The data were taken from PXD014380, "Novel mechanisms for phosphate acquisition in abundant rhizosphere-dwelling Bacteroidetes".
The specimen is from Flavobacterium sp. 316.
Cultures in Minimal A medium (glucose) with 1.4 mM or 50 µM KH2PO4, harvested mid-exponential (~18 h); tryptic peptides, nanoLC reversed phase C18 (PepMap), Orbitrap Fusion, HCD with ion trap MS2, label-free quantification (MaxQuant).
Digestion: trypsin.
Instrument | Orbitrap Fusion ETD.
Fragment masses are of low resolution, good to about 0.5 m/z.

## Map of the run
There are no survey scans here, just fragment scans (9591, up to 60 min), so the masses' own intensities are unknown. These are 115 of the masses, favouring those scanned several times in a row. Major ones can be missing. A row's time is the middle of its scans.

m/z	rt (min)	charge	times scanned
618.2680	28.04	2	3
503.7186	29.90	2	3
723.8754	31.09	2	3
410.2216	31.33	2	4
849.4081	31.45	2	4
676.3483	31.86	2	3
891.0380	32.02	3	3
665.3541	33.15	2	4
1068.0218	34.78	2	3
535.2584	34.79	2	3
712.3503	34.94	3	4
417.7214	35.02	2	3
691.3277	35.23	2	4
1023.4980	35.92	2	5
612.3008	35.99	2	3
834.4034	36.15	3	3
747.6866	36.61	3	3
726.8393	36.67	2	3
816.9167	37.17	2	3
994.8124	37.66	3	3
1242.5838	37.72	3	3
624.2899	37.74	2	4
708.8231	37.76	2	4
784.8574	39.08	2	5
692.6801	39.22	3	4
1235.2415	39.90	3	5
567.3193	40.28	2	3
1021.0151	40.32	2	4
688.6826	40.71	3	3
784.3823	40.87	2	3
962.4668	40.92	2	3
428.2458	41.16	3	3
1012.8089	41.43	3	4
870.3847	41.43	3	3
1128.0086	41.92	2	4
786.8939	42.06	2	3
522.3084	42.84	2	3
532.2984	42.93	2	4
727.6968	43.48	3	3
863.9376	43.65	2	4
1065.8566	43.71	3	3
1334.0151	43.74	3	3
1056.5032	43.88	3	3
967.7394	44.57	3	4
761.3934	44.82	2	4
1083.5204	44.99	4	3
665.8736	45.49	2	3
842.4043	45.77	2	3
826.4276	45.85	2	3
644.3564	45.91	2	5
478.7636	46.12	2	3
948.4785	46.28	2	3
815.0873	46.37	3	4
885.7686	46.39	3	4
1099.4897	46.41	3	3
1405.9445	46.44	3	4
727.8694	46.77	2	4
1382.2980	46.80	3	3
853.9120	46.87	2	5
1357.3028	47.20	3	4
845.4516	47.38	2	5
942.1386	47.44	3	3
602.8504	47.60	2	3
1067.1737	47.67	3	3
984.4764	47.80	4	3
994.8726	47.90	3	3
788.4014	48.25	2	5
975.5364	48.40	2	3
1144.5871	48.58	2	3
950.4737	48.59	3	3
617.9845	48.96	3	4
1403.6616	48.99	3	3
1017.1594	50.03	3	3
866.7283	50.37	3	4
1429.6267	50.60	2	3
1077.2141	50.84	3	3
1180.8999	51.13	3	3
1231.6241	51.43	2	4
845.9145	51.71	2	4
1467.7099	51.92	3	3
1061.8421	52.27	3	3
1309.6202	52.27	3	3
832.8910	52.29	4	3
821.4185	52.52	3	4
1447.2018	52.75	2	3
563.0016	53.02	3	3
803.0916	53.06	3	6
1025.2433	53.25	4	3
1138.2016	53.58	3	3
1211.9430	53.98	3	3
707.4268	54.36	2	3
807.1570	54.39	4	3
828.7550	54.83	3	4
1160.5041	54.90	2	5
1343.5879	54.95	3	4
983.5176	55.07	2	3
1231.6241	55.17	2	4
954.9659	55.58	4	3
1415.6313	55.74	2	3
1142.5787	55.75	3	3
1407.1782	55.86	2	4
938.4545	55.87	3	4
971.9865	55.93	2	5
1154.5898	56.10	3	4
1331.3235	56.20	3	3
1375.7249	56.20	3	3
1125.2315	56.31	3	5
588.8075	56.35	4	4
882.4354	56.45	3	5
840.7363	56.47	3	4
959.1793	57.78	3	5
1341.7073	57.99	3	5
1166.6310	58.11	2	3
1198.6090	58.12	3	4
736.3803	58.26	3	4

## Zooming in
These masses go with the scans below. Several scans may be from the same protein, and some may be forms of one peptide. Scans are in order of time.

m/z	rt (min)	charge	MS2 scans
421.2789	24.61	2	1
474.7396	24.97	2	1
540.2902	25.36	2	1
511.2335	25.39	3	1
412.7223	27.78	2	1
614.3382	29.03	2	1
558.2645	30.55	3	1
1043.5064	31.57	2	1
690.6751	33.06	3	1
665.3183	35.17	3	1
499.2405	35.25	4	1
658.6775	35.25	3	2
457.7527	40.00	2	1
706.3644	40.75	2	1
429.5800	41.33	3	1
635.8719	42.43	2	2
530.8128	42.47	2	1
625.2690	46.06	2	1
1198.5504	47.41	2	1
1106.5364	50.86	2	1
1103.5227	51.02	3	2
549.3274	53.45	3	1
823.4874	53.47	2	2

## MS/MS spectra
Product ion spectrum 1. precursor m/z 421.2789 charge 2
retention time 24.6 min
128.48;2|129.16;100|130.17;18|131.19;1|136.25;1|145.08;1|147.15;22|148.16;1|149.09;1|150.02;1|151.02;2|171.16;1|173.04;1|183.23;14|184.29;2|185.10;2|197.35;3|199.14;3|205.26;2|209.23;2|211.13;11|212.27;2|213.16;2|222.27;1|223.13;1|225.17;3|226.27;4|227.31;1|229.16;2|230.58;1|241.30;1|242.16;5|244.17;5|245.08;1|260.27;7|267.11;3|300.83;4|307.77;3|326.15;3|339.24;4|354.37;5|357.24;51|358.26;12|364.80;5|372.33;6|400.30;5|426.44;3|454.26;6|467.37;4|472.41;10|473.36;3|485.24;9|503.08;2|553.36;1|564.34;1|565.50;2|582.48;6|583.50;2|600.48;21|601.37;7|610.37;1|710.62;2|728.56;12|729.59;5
What each peak is: 129.16 -> y1-H2O, 147.15 -> y1, 225.17 -> b2-NH3, 260.27 -> y2, 300.83 -> y5 2+, 339.24 -> b3-H2O, 357.24 -> b3, 358.26 -> b3 isotope, 454.26 -> b4, 467.37 -> y4-H2O, 485.24 -> y4, 600.48 -> y5, 601.37 -> y5 isotope
Rank 1: KLDPKIK (0.35); else KIDPKLK (0.35); else LKDPKIK (0.10); else KLDLPKK (0.10)

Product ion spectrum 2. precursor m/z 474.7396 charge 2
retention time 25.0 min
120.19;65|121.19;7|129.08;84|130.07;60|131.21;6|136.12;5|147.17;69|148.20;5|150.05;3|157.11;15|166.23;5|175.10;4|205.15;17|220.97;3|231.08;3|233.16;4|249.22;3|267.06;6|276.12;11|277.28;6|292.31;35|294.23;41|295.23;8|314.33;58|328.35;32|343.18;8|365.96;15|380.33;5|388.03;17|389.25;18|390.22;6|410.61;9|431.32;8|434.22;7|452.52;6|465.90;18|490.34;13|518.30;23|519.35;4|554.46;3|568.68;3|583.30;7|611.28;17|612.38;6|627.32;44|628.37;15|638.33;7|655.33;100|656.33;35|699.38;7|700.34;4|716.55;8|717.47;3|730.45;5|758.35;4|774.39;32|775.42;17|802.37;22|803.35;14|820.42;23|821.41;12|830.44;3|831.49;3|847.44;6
What each peak is: 120.19 -> imm(F), 129.08 -> y1-H2O, 147.17 -> y1, 205.15 -> a2, 233.16 -> b2, 276.12 -> y2-H2O, 294.23 -> y2, 328.35 -> b5 2+, 389.25 -> b3, 390.22 -> b3 isotope, 431.32 -> y3, 465.90 -> prec-H2O 2+, 518.30 -> b4, 519.35 -> b4 isotope, 638.33 -> b5-NH3, 655.33 -> b5, 656.33 -> b5 isotope, 699.38 -> y5-NH3, 700.34 -> y5-NH3 isotope, 716.55 -> y5, 717.47 -> y5 isotope, 802.37 -> b6, 803.35 -> b6 isotope, 830.44 -> y6-NH3, 847.44 -> y6
Rank 1: TMREHFK (0.99)

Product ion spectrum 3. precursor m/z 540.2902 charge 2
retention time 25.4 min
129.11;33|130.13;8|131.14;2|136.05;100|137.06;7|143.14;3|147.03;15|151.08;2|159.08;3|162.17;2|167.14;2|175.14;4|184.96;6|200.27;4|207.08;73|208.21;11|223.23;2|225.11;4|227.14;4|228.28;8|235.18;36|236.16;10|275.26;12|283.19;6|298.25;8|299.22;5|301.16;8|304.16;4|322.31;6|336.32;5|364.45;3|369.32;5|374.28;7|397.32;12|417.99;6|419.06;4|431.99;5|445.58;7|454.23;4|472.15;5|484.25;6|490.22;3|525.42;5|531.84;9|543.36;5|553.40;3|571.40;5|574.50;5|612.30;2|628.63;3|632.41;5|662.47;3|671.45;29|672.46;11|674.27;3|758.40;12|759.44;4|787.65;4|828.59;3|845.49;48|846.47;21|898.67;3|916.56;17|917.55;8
What each peak is: 129.11 -> y1-H2O, 147.03 -> y1, 207.08 -> a2, 235.18 -> b2, 275.26 -> y2, 304.16 -> b3-H2O, 322.31 -> b3, 374.28 -> y3, 671.45 -> y6, 672.46 -> y6 isotope, 758.40 -> y7, 759.44 -> y7 isotope, 845.49 -> y8, 846.47 -> y8 isotope, 916.56 -> y9, 917.55 -> y9 isotope
Rank 1: YASSPEAVKK (0.99)

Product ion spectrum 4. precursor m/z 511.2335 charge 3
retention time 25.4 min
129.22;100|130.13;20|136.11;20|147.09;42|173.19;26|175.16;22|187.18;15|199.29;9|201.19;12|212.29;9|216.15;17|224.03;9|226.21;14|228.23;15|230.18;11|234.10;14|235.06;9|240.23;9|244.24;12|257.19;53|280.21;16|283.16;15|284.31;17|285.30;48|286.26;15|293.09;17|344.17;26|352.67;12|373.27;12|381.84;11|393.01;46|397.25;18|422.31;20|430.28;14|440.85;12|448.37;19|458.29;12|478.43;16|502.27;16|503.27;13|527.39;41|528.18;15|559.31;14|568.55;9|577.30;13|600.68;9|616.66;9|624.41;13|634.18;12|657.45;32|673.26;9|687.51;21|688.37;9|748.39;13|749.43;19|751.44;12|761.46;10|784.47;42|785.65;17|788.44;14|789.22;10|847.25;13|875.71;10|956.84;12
What each peak is: no assignments
Rank 1: no reliable match

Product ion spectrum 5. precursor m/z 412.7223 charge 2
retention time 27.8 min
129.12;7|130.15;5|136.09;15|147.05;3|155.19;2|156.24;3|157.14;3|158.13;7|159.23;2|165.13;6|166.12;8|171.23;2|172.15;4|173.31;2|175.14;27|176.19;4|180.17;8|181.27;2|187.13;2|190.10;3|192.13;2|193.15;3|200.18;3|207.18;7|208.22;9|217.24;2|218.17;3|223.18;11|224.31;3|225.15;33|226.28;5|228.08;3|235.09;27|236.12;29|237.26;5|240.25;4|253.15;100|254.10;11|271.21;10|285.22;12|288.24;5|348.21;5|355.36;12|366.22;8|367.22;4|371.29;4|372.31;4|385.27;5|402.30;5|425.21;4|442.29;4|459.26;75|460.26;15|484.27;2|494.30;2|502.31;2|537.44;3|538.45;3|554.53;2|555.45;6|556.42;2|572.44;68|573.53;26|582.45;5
What each peak is: 157.14 -> y1-H2O, 158.13 -> y1-NH3, 175.14 -> y1, 225.15 -> a2, 235.09 -> b2-H2O, 236.12 -> b2-NH3, 253.15 -> b2, 271.21 -> y2-NH3, 288.24 -> y2, 348.21 -> b3-H2O, 355.36 -> y6 2+, 366.22 -> b3, 385.27 -> y3-NH3, 402.30 -> y3, 442.29 -> y4-NH3, 459.26 -> y4, 460.26 -> y4 isotope, 572.44 -> y5, 573.53 -> y5 isotope
Rank 1: DHLGNIR (0.99)

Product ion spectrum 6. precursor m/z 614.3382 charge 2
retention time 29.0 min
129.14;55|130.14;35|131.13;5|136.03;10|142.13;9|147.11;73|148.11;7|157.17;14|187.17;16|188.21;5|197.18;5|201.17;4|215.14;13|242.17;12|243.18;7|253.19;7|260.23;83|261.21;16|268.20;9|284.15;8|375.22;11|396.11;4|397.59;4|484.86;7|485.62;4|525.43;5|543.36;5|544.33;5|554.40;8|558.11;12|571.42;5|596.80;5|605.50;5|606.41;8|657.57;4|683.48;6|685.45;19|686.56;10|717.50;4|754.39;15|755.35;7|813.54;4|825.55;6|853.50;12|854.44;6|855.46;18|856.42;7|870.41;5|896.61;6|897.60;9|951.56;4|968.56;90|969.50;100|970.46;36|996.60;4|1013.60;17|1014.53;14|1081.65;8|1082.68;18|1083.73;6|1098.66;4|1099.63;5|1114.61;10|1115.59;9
What each peak is: no assignments
Rank 1: not identified

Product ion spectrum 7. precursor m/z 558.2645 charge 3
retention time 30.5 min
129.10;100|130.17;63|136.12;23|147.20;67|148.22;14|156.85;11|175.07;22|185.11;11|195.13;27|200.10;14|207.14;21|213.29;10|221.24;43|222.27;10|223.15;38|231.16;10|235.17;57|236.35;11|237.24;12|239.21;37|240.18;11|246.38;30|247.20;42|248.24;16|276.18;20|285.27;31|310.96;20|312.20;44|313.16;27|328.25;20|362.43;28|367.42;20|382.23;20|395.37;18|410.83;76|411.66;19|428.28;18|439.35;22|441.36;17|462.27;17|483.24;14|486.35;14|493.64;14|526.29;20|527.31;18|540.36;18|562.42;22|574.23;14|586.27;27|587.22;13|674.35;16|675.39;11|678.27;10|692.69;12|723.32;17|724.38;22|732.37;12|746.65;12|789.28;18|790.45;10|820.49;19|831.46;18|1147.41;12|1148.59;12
What each peak is: 129.10 -> y1-H2O, 136.12 -> imm(Y), 147.20 -> y1, 207.14 -> b3 2+, 247.20 -> b6 3+, 276.18 -> y2 or b2, 285.27 -> b7 3+, 312.20 -> b5 2+, 362.43 -> y5 2+, 410.83 -> y6 2+, 439.35 -> y3, 526.29 -> b4, 574.23 -> y9 2+, 586.27 -> y4, 587.22 -> y4 isotope, 723.32 -> y5, 820.49 -> y6, 1147.41 -> y9
Rank 1: KM[Oxidation]HIPDDPHFYEK (0.99)

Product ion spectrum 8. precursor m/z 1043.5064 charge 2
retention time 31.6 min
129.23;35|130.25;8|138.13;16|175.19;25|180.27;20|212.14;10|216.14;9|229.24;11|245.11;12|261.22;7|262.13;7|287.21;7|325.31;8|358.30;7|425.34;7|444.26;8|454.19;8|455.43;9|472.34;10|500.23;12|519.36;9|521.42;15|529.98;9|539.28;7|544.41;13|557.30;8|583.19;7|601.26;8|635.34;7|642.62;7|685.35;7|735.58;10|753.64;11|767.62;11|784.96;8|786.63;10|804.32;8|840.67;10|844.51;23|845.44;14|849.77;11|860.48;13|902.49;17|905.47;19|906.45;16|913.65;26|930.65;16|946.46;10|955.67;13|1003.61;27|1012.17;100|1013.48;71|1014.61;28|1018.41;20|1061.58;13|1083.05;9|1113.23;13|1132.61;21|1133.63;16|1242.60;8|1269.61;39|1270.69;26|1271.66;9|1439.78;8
What each peak is: 175.19 -> y1, 261.22 -> b2, 500.23 -> b4-H2O, 544.41 -> y4, 635.34 -> y10 2+, 784.96 -> y13 2+, 786.63 -> y6, 913.65 -> y15 2+, 946.46 -> y7, 1003.61 -> y8, 1132.61 -> y9, 1133.63 -> y9 isotope, 1269.61 -> y10, 1270.69 -> y10 isotope, 1439.78 -> y12
Rank 1: IM[Oxidation]KEEGIHEGC[Carbamidomethyl]IEQIQR (0.99)

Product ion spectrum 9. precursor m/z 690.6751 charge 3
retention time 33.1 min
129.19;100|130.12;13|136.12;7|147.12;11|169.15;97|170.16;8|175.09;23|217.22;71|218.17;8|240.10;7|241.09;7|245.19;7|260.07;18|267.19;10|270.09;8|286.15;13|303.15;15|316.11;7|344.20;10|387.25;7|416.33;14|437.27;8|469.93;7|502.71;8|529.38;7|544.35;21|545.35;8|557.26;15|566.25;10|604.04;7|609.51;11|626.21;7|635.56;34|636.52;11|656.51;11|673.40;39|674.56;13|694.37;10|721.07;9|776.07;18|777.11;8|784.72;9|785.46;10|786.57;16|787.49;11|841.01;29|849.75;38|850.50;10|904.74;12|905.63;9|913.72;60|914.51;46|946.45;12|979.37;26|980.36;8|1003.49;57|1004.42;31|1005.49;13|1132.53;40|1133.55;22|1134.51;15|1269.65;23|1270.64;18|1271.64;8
Against scan 8, the neutral mass is about 15.99 Da lighter. The peaks in common include scan 8's y6, y7, y8, y9, y10, y10 2+, y13 2+ and y15 2+. Moved by the same mass: that scan's b2 to 245.19.
What each peak is: 175.09 -> y1, 217.22 -> a2, 245.19 -> b2, 286.15 -> y2-NH3, 303.15 -> y2, 316.11 -> b5 2+, 416.33 -> y3, 469.93 -> b8 2+, 502.71 -> y8 2+, 544.35 -> y4, 545.35 -> y4 isotope, 609.51 -> y15 3+, 635.56 -> y10 2+, 673.40 -> y5, 674.56 -> y5 isotope, 776.07 -> y13-H2O 2+, 784.72 -> y13 2+, 786.57 -> y6, 849.75 -> y14 2+, 913.72 -> y15 2+, 946.45 -> y7, 979.37 -> y16 2+, 1003.49 -> y8, 1004.42 -> y8 isotope, 1132.53 -> y9, 1133.55 -> y9 isotope, 1269.65 -> y10, 1270.64 -> y10 isotope
Rank 1: IMKEEGIHEGC[Carbamidomethyl]IEQIQR (0.99)

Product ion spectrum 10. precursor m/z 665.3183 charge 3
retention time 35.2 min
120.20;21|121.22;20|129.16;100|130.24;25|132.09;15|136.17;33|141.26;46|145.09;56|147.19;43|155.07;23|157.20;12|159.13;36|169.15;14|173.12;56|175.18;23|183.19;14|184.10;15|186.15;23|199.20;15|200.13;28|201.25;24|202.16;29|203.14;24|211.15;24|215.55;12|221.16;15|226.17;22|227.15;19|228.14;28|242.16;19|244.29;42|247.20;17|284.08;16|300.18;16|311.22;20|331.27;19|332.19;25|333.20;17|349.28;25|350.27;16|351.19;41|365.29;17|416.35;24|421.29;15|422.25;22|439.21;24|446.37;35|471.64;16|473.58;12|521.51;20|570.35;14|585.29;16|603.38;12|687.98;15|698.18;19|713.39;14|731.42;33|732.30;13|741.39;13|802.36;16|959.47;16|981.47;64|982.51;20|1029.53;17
What each peak is: 120.20 -> imm(F), 129.16 -> y1-H2O, 136.17 -> imm(Y), 145.09 -> a2, 147.19 -> y1, 155.07 -> b2-H2O, 159.13 -> imm(W), 173.12 -> b2, 242.16 -> b3-H2O, 284.08 -> y2, 698.18 -> y12 2+, 741.39 -> y6, 959.47 -> y8
Rank 1: TASPGWYNSAAFEKEAHK (0.90)

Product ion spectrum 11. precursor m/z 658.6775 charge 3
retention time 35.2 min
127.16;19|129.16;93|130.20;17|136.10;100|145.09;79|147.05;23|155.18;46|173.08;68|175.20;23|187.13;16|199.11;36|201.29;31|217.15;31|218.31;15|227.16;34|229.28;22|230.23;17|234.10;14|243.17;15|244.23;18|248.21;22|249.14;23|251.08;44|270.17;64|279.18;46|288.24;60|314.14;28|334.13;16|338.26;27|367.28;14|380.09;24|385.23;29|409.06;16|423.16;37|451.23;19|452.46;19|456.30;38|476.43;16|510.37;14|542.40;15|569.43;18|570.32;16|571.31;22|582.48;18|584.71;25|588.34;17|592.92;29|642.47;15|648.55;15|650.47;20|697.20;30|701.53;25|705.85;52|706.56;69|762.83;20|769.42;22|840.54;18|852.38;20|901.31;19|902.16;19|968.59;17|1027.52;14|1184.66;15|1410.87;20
What each peak is: 129.16 -> y1-H2O, 136.10 -> imm(Y), 145.09 -> a2, 147.05 -> y1, 155.18 -> b2-H2O, 173.08 -> b2, 248.21 -> y2, 270.17 -> b3-H2O, 288.24 -> b3, 367.28 -> y3-H2O, 385.23 -> y3, 451.23 -> b4, 456.30 -> y4, 569.43 -> y5, 592.92 -> y11 2+, 648.55 -> y12-H2O 2+, 705.85 -> y13 2+, 762.83 -> y14 2+, 769.42 -> y7, 840.54 -> y8, 901.31 -> y16 2+, 968.59 -> y9, 1184.66 -> y11, 1410.87 -> y13
Rank 1: ATDYIPESEKASIIAHTK (0.99)

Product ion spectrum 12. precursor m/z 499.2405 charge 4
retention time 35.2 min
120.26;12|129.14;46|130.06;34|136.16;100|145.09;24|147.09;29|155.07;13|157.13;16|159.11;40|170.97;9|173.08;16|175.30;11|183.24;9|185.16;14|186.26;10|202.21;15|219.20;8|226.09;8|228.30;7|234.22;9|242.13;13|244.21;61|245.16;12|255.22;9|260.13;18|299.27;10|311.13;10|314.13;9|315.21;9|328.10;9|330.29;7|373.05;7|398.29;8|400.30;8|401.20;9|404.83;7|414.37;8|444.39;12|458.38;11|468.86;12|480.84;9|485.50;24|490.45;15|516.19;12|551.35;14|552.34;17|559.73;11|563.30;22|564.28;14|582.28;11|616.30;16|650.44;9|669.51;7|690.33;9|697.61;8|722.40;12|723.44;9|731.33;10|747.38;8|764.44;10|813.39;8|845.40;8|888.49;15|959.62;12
The same neutral mass as scan 10, at another charge and at about the same time. Recurring here: scan 10's b2, y1 and y8.
What each peak is: 129.14 -> y1-H2O, 136.16 -> imm(Y), 145.09 -> a2, 147.09 -> y1, 155.07 -> b2-H2O, 159.11 -> imm(W), 173.08 -> b2, 242.13 -> b3-H2O, 260.13 -> b3, 582.28 -> b6-H2O, 616.30 -> y11 2+, 888.49 -> y7, 959.62 -> y8
Rank 1: TASPGWYNSAAFEKEAHK (0.99)

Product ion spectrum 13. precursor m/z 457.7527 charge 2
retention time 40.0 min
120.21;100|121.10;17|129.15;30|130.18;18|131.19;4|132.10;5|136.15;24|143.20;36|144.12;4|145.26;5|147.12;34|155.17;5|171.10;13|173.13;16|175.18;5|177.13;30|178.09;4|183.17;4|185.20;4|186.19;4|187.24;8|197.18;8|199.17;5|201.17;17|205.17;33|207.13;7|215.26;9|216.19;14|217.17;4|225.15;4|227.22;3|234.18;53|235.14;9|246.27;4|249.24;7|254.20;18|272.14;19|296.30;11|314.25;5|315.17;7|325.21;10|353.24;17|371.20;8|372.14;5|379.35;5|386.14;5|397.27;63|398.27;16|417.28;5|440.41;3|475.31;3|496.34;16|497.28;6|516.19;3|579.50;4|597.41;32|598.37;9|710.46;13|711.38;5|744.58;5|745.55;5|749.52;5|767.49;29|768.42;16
What each peak is: 129.15 -> y1-H2O, 136.15 -> imm(Y), 147.12 -> y1, 177.13 -> a2, 187.24 -> b2-H2O, 205.17 -> b2, 216.19 -> y2-H2O, 234.18 -> y2, 397.27 -> y3, 398.27 -> y3 isotope, 496.34 -> y4, 497.28 -> y4 isotope, 597.41 -> y5, 598.37 -> y5 isotope, 710.46 -> y6, 711.38 -> y6 isotope, 749.52 -> y7-H2O, 767.49 -> y7
Rank 1: FGLTVYSK (0.99)

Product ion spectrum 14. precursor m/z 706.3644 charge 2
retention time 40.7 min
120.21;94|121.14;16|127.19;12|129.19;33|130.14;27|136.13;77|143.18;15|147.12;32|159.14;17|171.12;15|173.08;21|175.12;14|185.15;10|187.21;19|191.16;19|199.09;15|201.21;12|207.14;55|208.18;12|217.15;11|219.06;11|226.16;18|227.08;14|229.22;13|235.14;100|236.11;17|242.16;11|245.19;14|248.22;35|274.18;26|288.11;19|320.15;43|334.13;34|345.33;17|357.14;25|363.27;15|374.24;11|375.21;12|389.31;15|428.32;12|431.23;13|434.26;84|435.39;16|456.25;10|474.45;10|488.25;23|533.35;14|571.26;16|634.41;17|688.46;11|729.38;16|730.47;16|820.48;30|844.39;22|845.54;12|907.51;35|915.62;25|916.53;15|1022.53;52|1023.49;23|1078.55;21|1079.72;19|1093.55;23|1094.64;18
What each peak is: 129.19 -> y1-H2O, 147.12 -> y1, 207.14 -> a2, 217.15 -> b2-H2O, 235.14 -> b2, 242.16 -> y2-H2O, 334.13 -> b3, 374.24 -> y3, 431.23 -> y4, 488.25 -> y5, 729.38 -> y7, 844.39 -> y8, 845.54 -> y8 isotope, 915.62 -> y9, 916.53 -> y9 isotope, 1078.55 -> y10
Rank 1: YAVYADLQGGNIK (0.99)

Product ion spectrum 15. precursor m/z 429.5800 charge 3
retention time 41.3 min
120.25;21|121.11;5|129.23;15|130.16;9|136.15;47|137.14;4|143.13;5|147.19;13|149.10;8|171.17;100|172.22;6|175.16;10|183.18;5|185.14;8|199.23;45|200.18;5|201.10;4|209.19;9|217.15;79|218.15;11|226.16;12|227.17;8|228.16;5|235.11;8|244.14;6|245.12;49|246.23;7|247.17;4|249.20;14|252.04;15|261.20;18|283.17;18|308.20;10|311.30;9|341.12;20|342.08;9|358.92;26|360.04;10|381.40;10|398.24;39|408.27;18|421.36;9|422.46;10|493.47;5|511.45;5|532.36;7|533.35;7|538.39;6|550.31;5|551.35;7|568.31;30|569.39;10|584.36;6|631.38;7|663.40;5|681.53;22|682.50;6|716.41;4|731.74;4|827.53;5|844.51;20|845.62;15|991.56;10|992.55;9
What each peak is: 120.25 -> imm(F), 129.23 -> y1-H2O, 136.15 -> imm(Y), 147.19 -> y1, 171.17 -> a2, 199.23 -> b2, 244.14 -> y2-NH3, 261.20 -> y2, 341.12 -> y6 2+, 398.24 -> y3, 511.45 -> y4, 551.35 -> y5-NH3, 568.31 -> y5, 569.39 -> y5 isotope, 681.53 -> y6, 682.50 -> y6 isotope, 827.53 -> y7-NH3, 844.51 -> y7, 991.56 -> y8
Rank 1: VVPFYIGLHNK (0.99)

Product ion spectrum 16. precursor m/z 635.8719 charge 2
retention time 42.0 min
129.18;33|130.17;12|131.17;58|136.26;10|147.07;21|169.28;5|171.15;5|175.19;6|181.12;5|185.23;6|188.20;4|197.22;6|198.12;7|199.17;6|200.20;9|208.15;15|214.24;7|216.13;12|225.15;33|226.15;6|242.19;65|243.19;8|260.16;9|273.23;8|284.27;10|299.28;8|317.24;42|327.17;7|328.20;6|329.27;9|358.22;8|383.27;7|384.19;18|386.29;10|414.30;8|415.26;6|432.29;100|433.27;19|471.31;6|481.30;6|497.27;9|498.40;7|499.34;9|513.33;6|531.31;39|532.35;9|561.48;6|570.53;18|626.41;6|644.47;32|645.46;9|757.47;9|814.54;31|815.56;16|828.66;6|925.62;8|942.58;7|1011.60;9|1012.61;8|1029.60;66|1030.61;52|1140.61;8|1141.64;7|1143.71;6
What each peak is: 129.18 -> y1-H2O, 147.07 -> y1, 225.15 -> b2-NH3, 242.19 -> y2-H2O or b2, 260.16 -> y2, 329.27 -> b3, 383.27 -> b4-NH3, 531.31 -> y5, 532.35 -> y5 isotope, 570.53 -> y11-H2O 2+, 626.41 -> b6, 925.62 -> y9-NH3, 942.58 -> y9, 1011.60 -> b10 or y10-H2O, 1029.60 -> y10, 1030.61 -> y10 isotope, 1140.61 -> y11-NH3, 1141.64 -> y11-NH3 isotope
Rank 1: [Acetyl]-AQSALLNASILK (0.99)

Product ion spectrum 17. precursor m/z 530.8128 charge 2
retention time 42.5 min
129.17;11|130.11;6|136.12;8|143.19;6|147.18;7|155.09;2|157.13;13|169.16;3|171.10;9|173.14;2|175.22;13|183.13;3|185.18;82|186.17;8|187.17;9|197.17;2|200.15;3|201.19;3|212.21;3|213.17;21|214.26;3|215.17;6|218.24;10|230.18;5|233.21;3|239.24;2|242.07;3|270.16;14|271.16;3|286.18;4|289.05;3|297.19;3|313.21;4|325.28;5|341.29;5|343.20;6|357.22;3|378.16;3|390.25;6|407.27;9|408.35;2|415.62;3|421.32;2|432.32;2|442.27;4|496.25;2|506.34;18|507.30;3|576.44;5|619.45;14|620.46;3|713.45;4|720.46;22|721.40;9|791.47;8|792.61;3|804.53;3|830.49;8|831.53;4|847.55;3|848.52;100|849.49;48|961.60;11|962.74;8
What each peak is: no assignments
Rank 1: unidentified

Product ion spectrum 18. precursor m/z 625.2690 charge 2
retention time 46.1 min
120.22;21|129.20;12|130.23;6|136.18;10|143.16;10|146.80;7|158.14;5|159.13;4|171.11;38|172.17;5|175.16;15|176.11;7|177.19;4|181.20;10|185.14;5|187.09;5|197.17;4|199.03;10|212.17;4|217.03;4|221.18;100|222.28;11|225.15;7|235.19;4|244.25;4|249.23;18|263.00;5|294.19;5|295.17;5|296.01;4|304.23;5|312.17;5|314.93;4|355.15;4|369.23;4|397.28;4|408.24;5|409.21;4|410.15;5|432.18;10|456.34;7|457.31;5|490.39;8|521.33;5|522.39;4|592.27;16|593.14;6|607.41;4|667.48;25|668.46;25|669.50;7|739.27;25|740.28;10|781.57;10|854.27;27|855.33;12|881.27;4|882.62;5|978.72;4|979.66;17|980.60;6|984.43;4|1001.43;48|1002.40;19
What each peak is: 120.22 -> imm(F), 158.14 -> y1-NH3, 175.16 -> y1, 221.18 -> a2, 249.23 -> b2, 304.23 -> y2, 432.18 -> y3, 592.27 -> y4, 593.14 -> y4 isotope, 739.27 -> y5, 740.28 -> y5 isotope, 854.27 -> y6, 855.33 -> y6 isotope, 984.43 -> y7-NH3, 1001.43 -> y7, 1002.40 -> y7 isotope
Rank 1: TFFDFC[Carbamidomethyl]QER (0.99)

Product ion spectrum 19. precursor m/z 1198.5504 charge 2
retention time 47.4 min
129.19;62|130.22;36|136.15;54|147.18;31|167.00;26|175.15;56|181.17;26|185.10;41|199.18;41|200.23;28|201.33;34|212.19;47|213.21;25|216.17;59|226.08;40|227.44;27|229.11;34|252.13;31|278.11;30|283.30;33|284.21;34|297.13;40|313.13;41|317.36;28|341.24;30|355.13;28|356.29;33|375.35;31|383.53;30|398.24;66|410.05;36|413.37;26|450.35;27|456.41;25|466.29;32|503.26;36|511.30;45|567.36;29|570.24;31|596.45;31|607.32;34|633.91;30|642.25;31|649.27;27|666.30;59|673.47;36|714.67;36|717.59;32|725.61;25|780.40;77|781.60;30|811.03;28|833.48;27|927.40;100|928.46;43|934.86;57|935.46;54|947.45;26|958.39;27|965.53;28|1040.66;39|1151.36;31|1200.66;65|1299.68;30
What each peak is: 136.15 -> imm(Y), 175.15 -> y1, 199.18 -> b2-NH3, 216.17 -> b2, 317.36 -> b3, 375.35 -> y3, 503.26 -> y5, 511.30 -> b5-NH3, 607.32 -> b6-H2O, 649.27 -> y6-NH3, 666.30 -> y6, 780.40 -> y7, 927.40 -> y8, 928.46 -> y8 isotope, 934.86 -> y17 2+, 965.53 -> b10-NH3, 1040.66 -> y9, 1200.66 -> y10, 1299.68 -> y11
Rank 1: TNTPNPGENGDVC[Carbamidomethyl]IFNYGALSR (0.99)

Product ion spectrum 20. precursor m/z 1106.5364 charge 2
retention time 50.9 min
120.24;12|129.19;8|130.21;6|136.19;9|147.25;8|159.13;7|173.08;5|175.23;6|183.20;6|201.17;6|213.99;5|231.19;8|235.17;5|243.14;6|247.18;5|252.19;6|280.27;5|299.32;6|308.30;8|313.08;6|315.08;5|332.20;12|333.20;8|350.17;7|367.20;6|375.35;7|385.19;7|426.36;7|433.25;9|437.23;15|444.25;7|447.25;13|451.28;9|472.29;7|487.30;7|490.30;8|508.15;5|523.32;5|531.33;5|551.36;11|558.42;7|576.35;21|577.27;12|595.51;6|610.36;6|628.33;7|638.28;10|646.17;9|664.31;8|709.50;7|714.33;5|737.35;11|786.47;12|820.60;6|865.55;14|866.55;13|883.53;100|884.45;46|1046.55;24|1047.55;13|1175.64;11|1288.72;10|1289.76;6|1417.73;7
What each peak is: no assignments
Rank 1: none found

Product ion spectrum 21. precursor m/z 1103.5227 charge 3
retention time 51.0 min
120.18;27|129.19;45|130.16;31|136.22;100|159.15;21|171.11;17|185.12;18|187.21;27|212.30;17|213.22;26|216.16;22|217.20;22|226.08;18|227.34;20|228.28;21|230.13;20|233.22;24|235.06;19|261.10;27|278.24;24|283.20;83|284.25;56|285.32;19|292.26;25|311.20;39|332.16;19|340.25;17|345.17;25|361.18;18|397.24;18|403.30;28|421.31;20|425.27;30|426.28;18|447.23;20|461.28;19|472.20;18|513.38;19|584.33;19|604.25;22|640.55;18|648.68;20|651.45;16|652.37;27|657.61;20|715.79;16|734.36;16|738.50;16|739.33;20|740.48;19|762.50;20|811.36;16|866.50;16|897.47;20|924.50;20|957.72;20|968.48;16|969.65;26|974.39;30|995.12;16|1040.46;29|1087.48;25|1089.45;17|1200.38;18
What each peak is: no assignments
Rank 1: unknown

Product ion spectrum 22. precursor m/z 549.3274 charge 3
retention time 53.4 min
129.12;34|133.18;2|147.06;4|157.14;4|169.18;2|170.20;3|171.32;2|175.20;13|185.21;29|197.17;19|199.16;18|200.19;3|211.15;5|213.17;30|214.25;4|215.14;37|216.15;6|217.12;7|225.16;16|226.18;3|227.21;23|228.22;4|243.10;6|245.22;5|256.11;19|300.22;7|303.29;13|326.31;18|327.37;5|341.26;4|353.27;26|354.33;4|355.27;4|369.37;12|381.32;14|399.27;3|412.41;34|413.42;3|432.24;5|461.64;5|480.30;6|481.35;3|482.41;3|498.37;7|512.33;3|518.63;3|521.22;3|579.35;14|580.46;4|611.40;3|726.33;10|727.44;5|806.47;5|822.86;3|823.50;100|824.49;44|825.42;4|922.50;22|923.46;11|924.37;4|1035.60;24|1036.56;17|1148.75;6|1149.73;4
What each peak is: 157.14 -> y1-H2O, 175.20 -> y1, 215.14 -> a2, 225.16 -> b2-H2O, 243.10 -> b2, 300.22 -> b3, 303.29 -> y2, 381.32 -> b4-H2O, 399.27 -> b4, 412.41 -> b8 2+, 432.24 -> y3, 480.30 -> b5-H2O, 481.35 -> b5-H2O isotope, 498.37 -> b5, 579.35 -> y4, 580.46 -> y4 isotope, 611.40 -> b6, 726.33 -> y5, 806.47 -> y6-NH3, 823.50 -> y6, 824.49 -> y6 isotope, 922.50 -> y7, 923.46 -> y7 isotope, 1035.60 -> y8, 1036.56 -> y8 isotope, 1148.75 -> y9, 1149.73 -> y9 isotope
Rank 1: ELGVVIIVPFFEKR (0.99)

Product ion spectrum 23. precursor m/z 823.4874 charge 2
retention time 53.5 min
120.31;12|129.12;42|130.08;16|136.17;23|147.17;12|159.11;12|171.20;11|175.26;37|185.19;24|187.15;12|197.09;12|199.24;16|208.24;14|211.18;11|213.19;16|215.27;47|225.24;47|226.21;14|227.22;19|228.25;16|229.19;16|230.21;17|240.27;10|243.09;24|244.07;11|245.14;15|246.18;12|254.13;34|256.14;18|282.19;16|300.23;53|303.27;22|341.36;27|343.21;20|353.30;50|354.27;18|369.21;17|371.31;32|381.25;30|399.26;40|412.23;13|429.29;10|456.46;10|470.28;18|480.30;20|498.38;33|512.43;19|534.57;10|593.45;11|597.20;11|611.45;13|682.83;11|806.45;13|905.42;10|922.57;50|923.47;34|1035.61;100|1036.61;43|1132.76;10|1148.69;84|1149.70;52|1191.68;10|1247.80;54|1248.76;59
Same neutral mass as scan 22, in a different charge state and at about the same time. Recurring here: that scan's b4, b5, b6, y1, y2, y7, y8 and y9.
What each peak is: 175.26 -> y1, 215.27 -> a2, 225.24 -> b2-H2O, 243.09 -> b2, 282.19 -> b3-H2O, 300.23 -> b3, 303.27 -> y2, 371.31 -> a4, 381.25 -> b4-H2O, 399.26 -> b4, 470.28 -> a5, 480.30 -> b5-H2O, 498.38 -> b5, 593.45 -> b6-H2O, 611.45 -> b6, 806.45 -> y6-NH3, 922.57 -> y7, 923.47 -> y7 isotope, 1035.61 -> y8, 1036.61 -> y8 isotope, 1148.69 -> y9, 1149.70 -> y9 isotope, 1247.80 -> y10
Rank 1: ELGVVIIVPFFEKR (0.99)

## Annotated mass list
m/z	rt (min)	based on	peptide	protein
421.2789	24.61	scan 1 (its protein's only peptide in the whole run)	KLDPKIK (only a guess)	Competence protein (A0A437U9I2), if the peptide is right (rests on one peptide)
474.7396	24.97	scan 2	TMREHFK	xylA
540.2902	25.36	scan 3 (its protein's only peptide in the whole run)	YASSPEAVKK	kduI (rests on one peptide)
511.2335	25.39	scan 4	unknown	-
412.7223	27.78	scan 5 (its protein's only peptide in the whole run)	DHLGNIR	RHS repeat-associated core domain-containing protein (A0ABY0LJS8) (rests on one peptide)
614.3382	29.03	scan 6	unknown	-
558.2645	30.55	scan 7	KM[Oxidation]HIPDDPHFYEK	N-carbamoylputrescine amidase (A0ABY0LRG4)
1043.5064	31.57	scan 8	IM[Oxidation]KEEGIHEGC[Carbamidomethyl]IEQIQR	fabV
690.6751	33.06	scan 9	IMKEEGIHEGC[Carbamidomethyl]IEQIQR	fabV
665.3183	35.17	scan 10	TASPGWYNSAAFEKEAHK	fabV
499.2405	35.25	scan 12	TASPGWYNSAAFEKEAHK	fabV
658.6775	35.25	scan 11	ATDYIPESEKASIIAHTK	Azurin-2 (A0AAC9CWR8)
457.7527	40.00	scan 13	FGLTVYSK	Internalin-J (A0AAC9CYQ5)
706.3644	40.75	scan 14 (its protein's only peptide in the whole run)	YAVYADLQGGNIK	SusD family protein (A0ABY0LQX5) (rests on one peptide)
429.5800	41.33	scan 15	VVPFYIGLHNK	Alpha-glucosidase (A0A444VZ18)
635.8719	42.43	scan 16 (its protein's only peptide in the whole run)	[Acetyl]-AQSALLNASILK	Succinate dehydrogenase/fumarate reductase cytochrome b subunit (A0A444W0W6) (rests on one peptide)
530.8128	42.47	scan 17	unknown	-
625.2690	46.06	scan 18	TFFDFC[Carbamidomethyl]QER	Alpha-glucosidase (A0A444VZ18)
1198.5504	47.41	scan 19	TNTPNPGENGDVC[Carbamidomethyl]IFNYGALSR	Internalin-J (A0AAC9CYQ5)
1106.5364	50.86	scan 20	unknown	-
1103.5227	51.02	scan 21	unknown	-
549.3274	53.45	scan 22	ELGVVIIVPFFEKR	N-carbamoylputrescine amidase (A0ABY0LRG4)
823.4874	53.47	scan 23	ELGVVIIVPFFEKR	N-carbamoylputrescine amidase (A0ABY0LRG4)

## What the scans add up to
- Scans 7, 22 and 23: 2 peptides of N-carbamoylputrescine amidase (SAMN02927916_2465, A0ABY0LRG4, Flavobacterium anhuiense). These scans cover residues 88-101 and 125-137 of its 303 residues.
- Scans 8, 9, 10 and 12: 2 peptides of Enoyl-[acyl-carrier-protein] reductase [NADH] (fabV, A0AAC9D6F0, Flavobacterium anhuiense). These scans cover residues 82-99 and 293-309 of its 396 residues.
- Scans 13 and 19: 2 peptides of Internalin-J (inlJ_1, A0AAC9CYQ5, Flavobacterium anhuiense). These scans cover residues 715-736 and 740-747 of its 1723 residues.
- Scans 15 and 18: 2 peptides of Alpha-glucosidase (NU08_2370, A0A444VZ18, Flavobacterium anhuiense). These scans cover residues 183-193 and 206-214 of its 799 residues.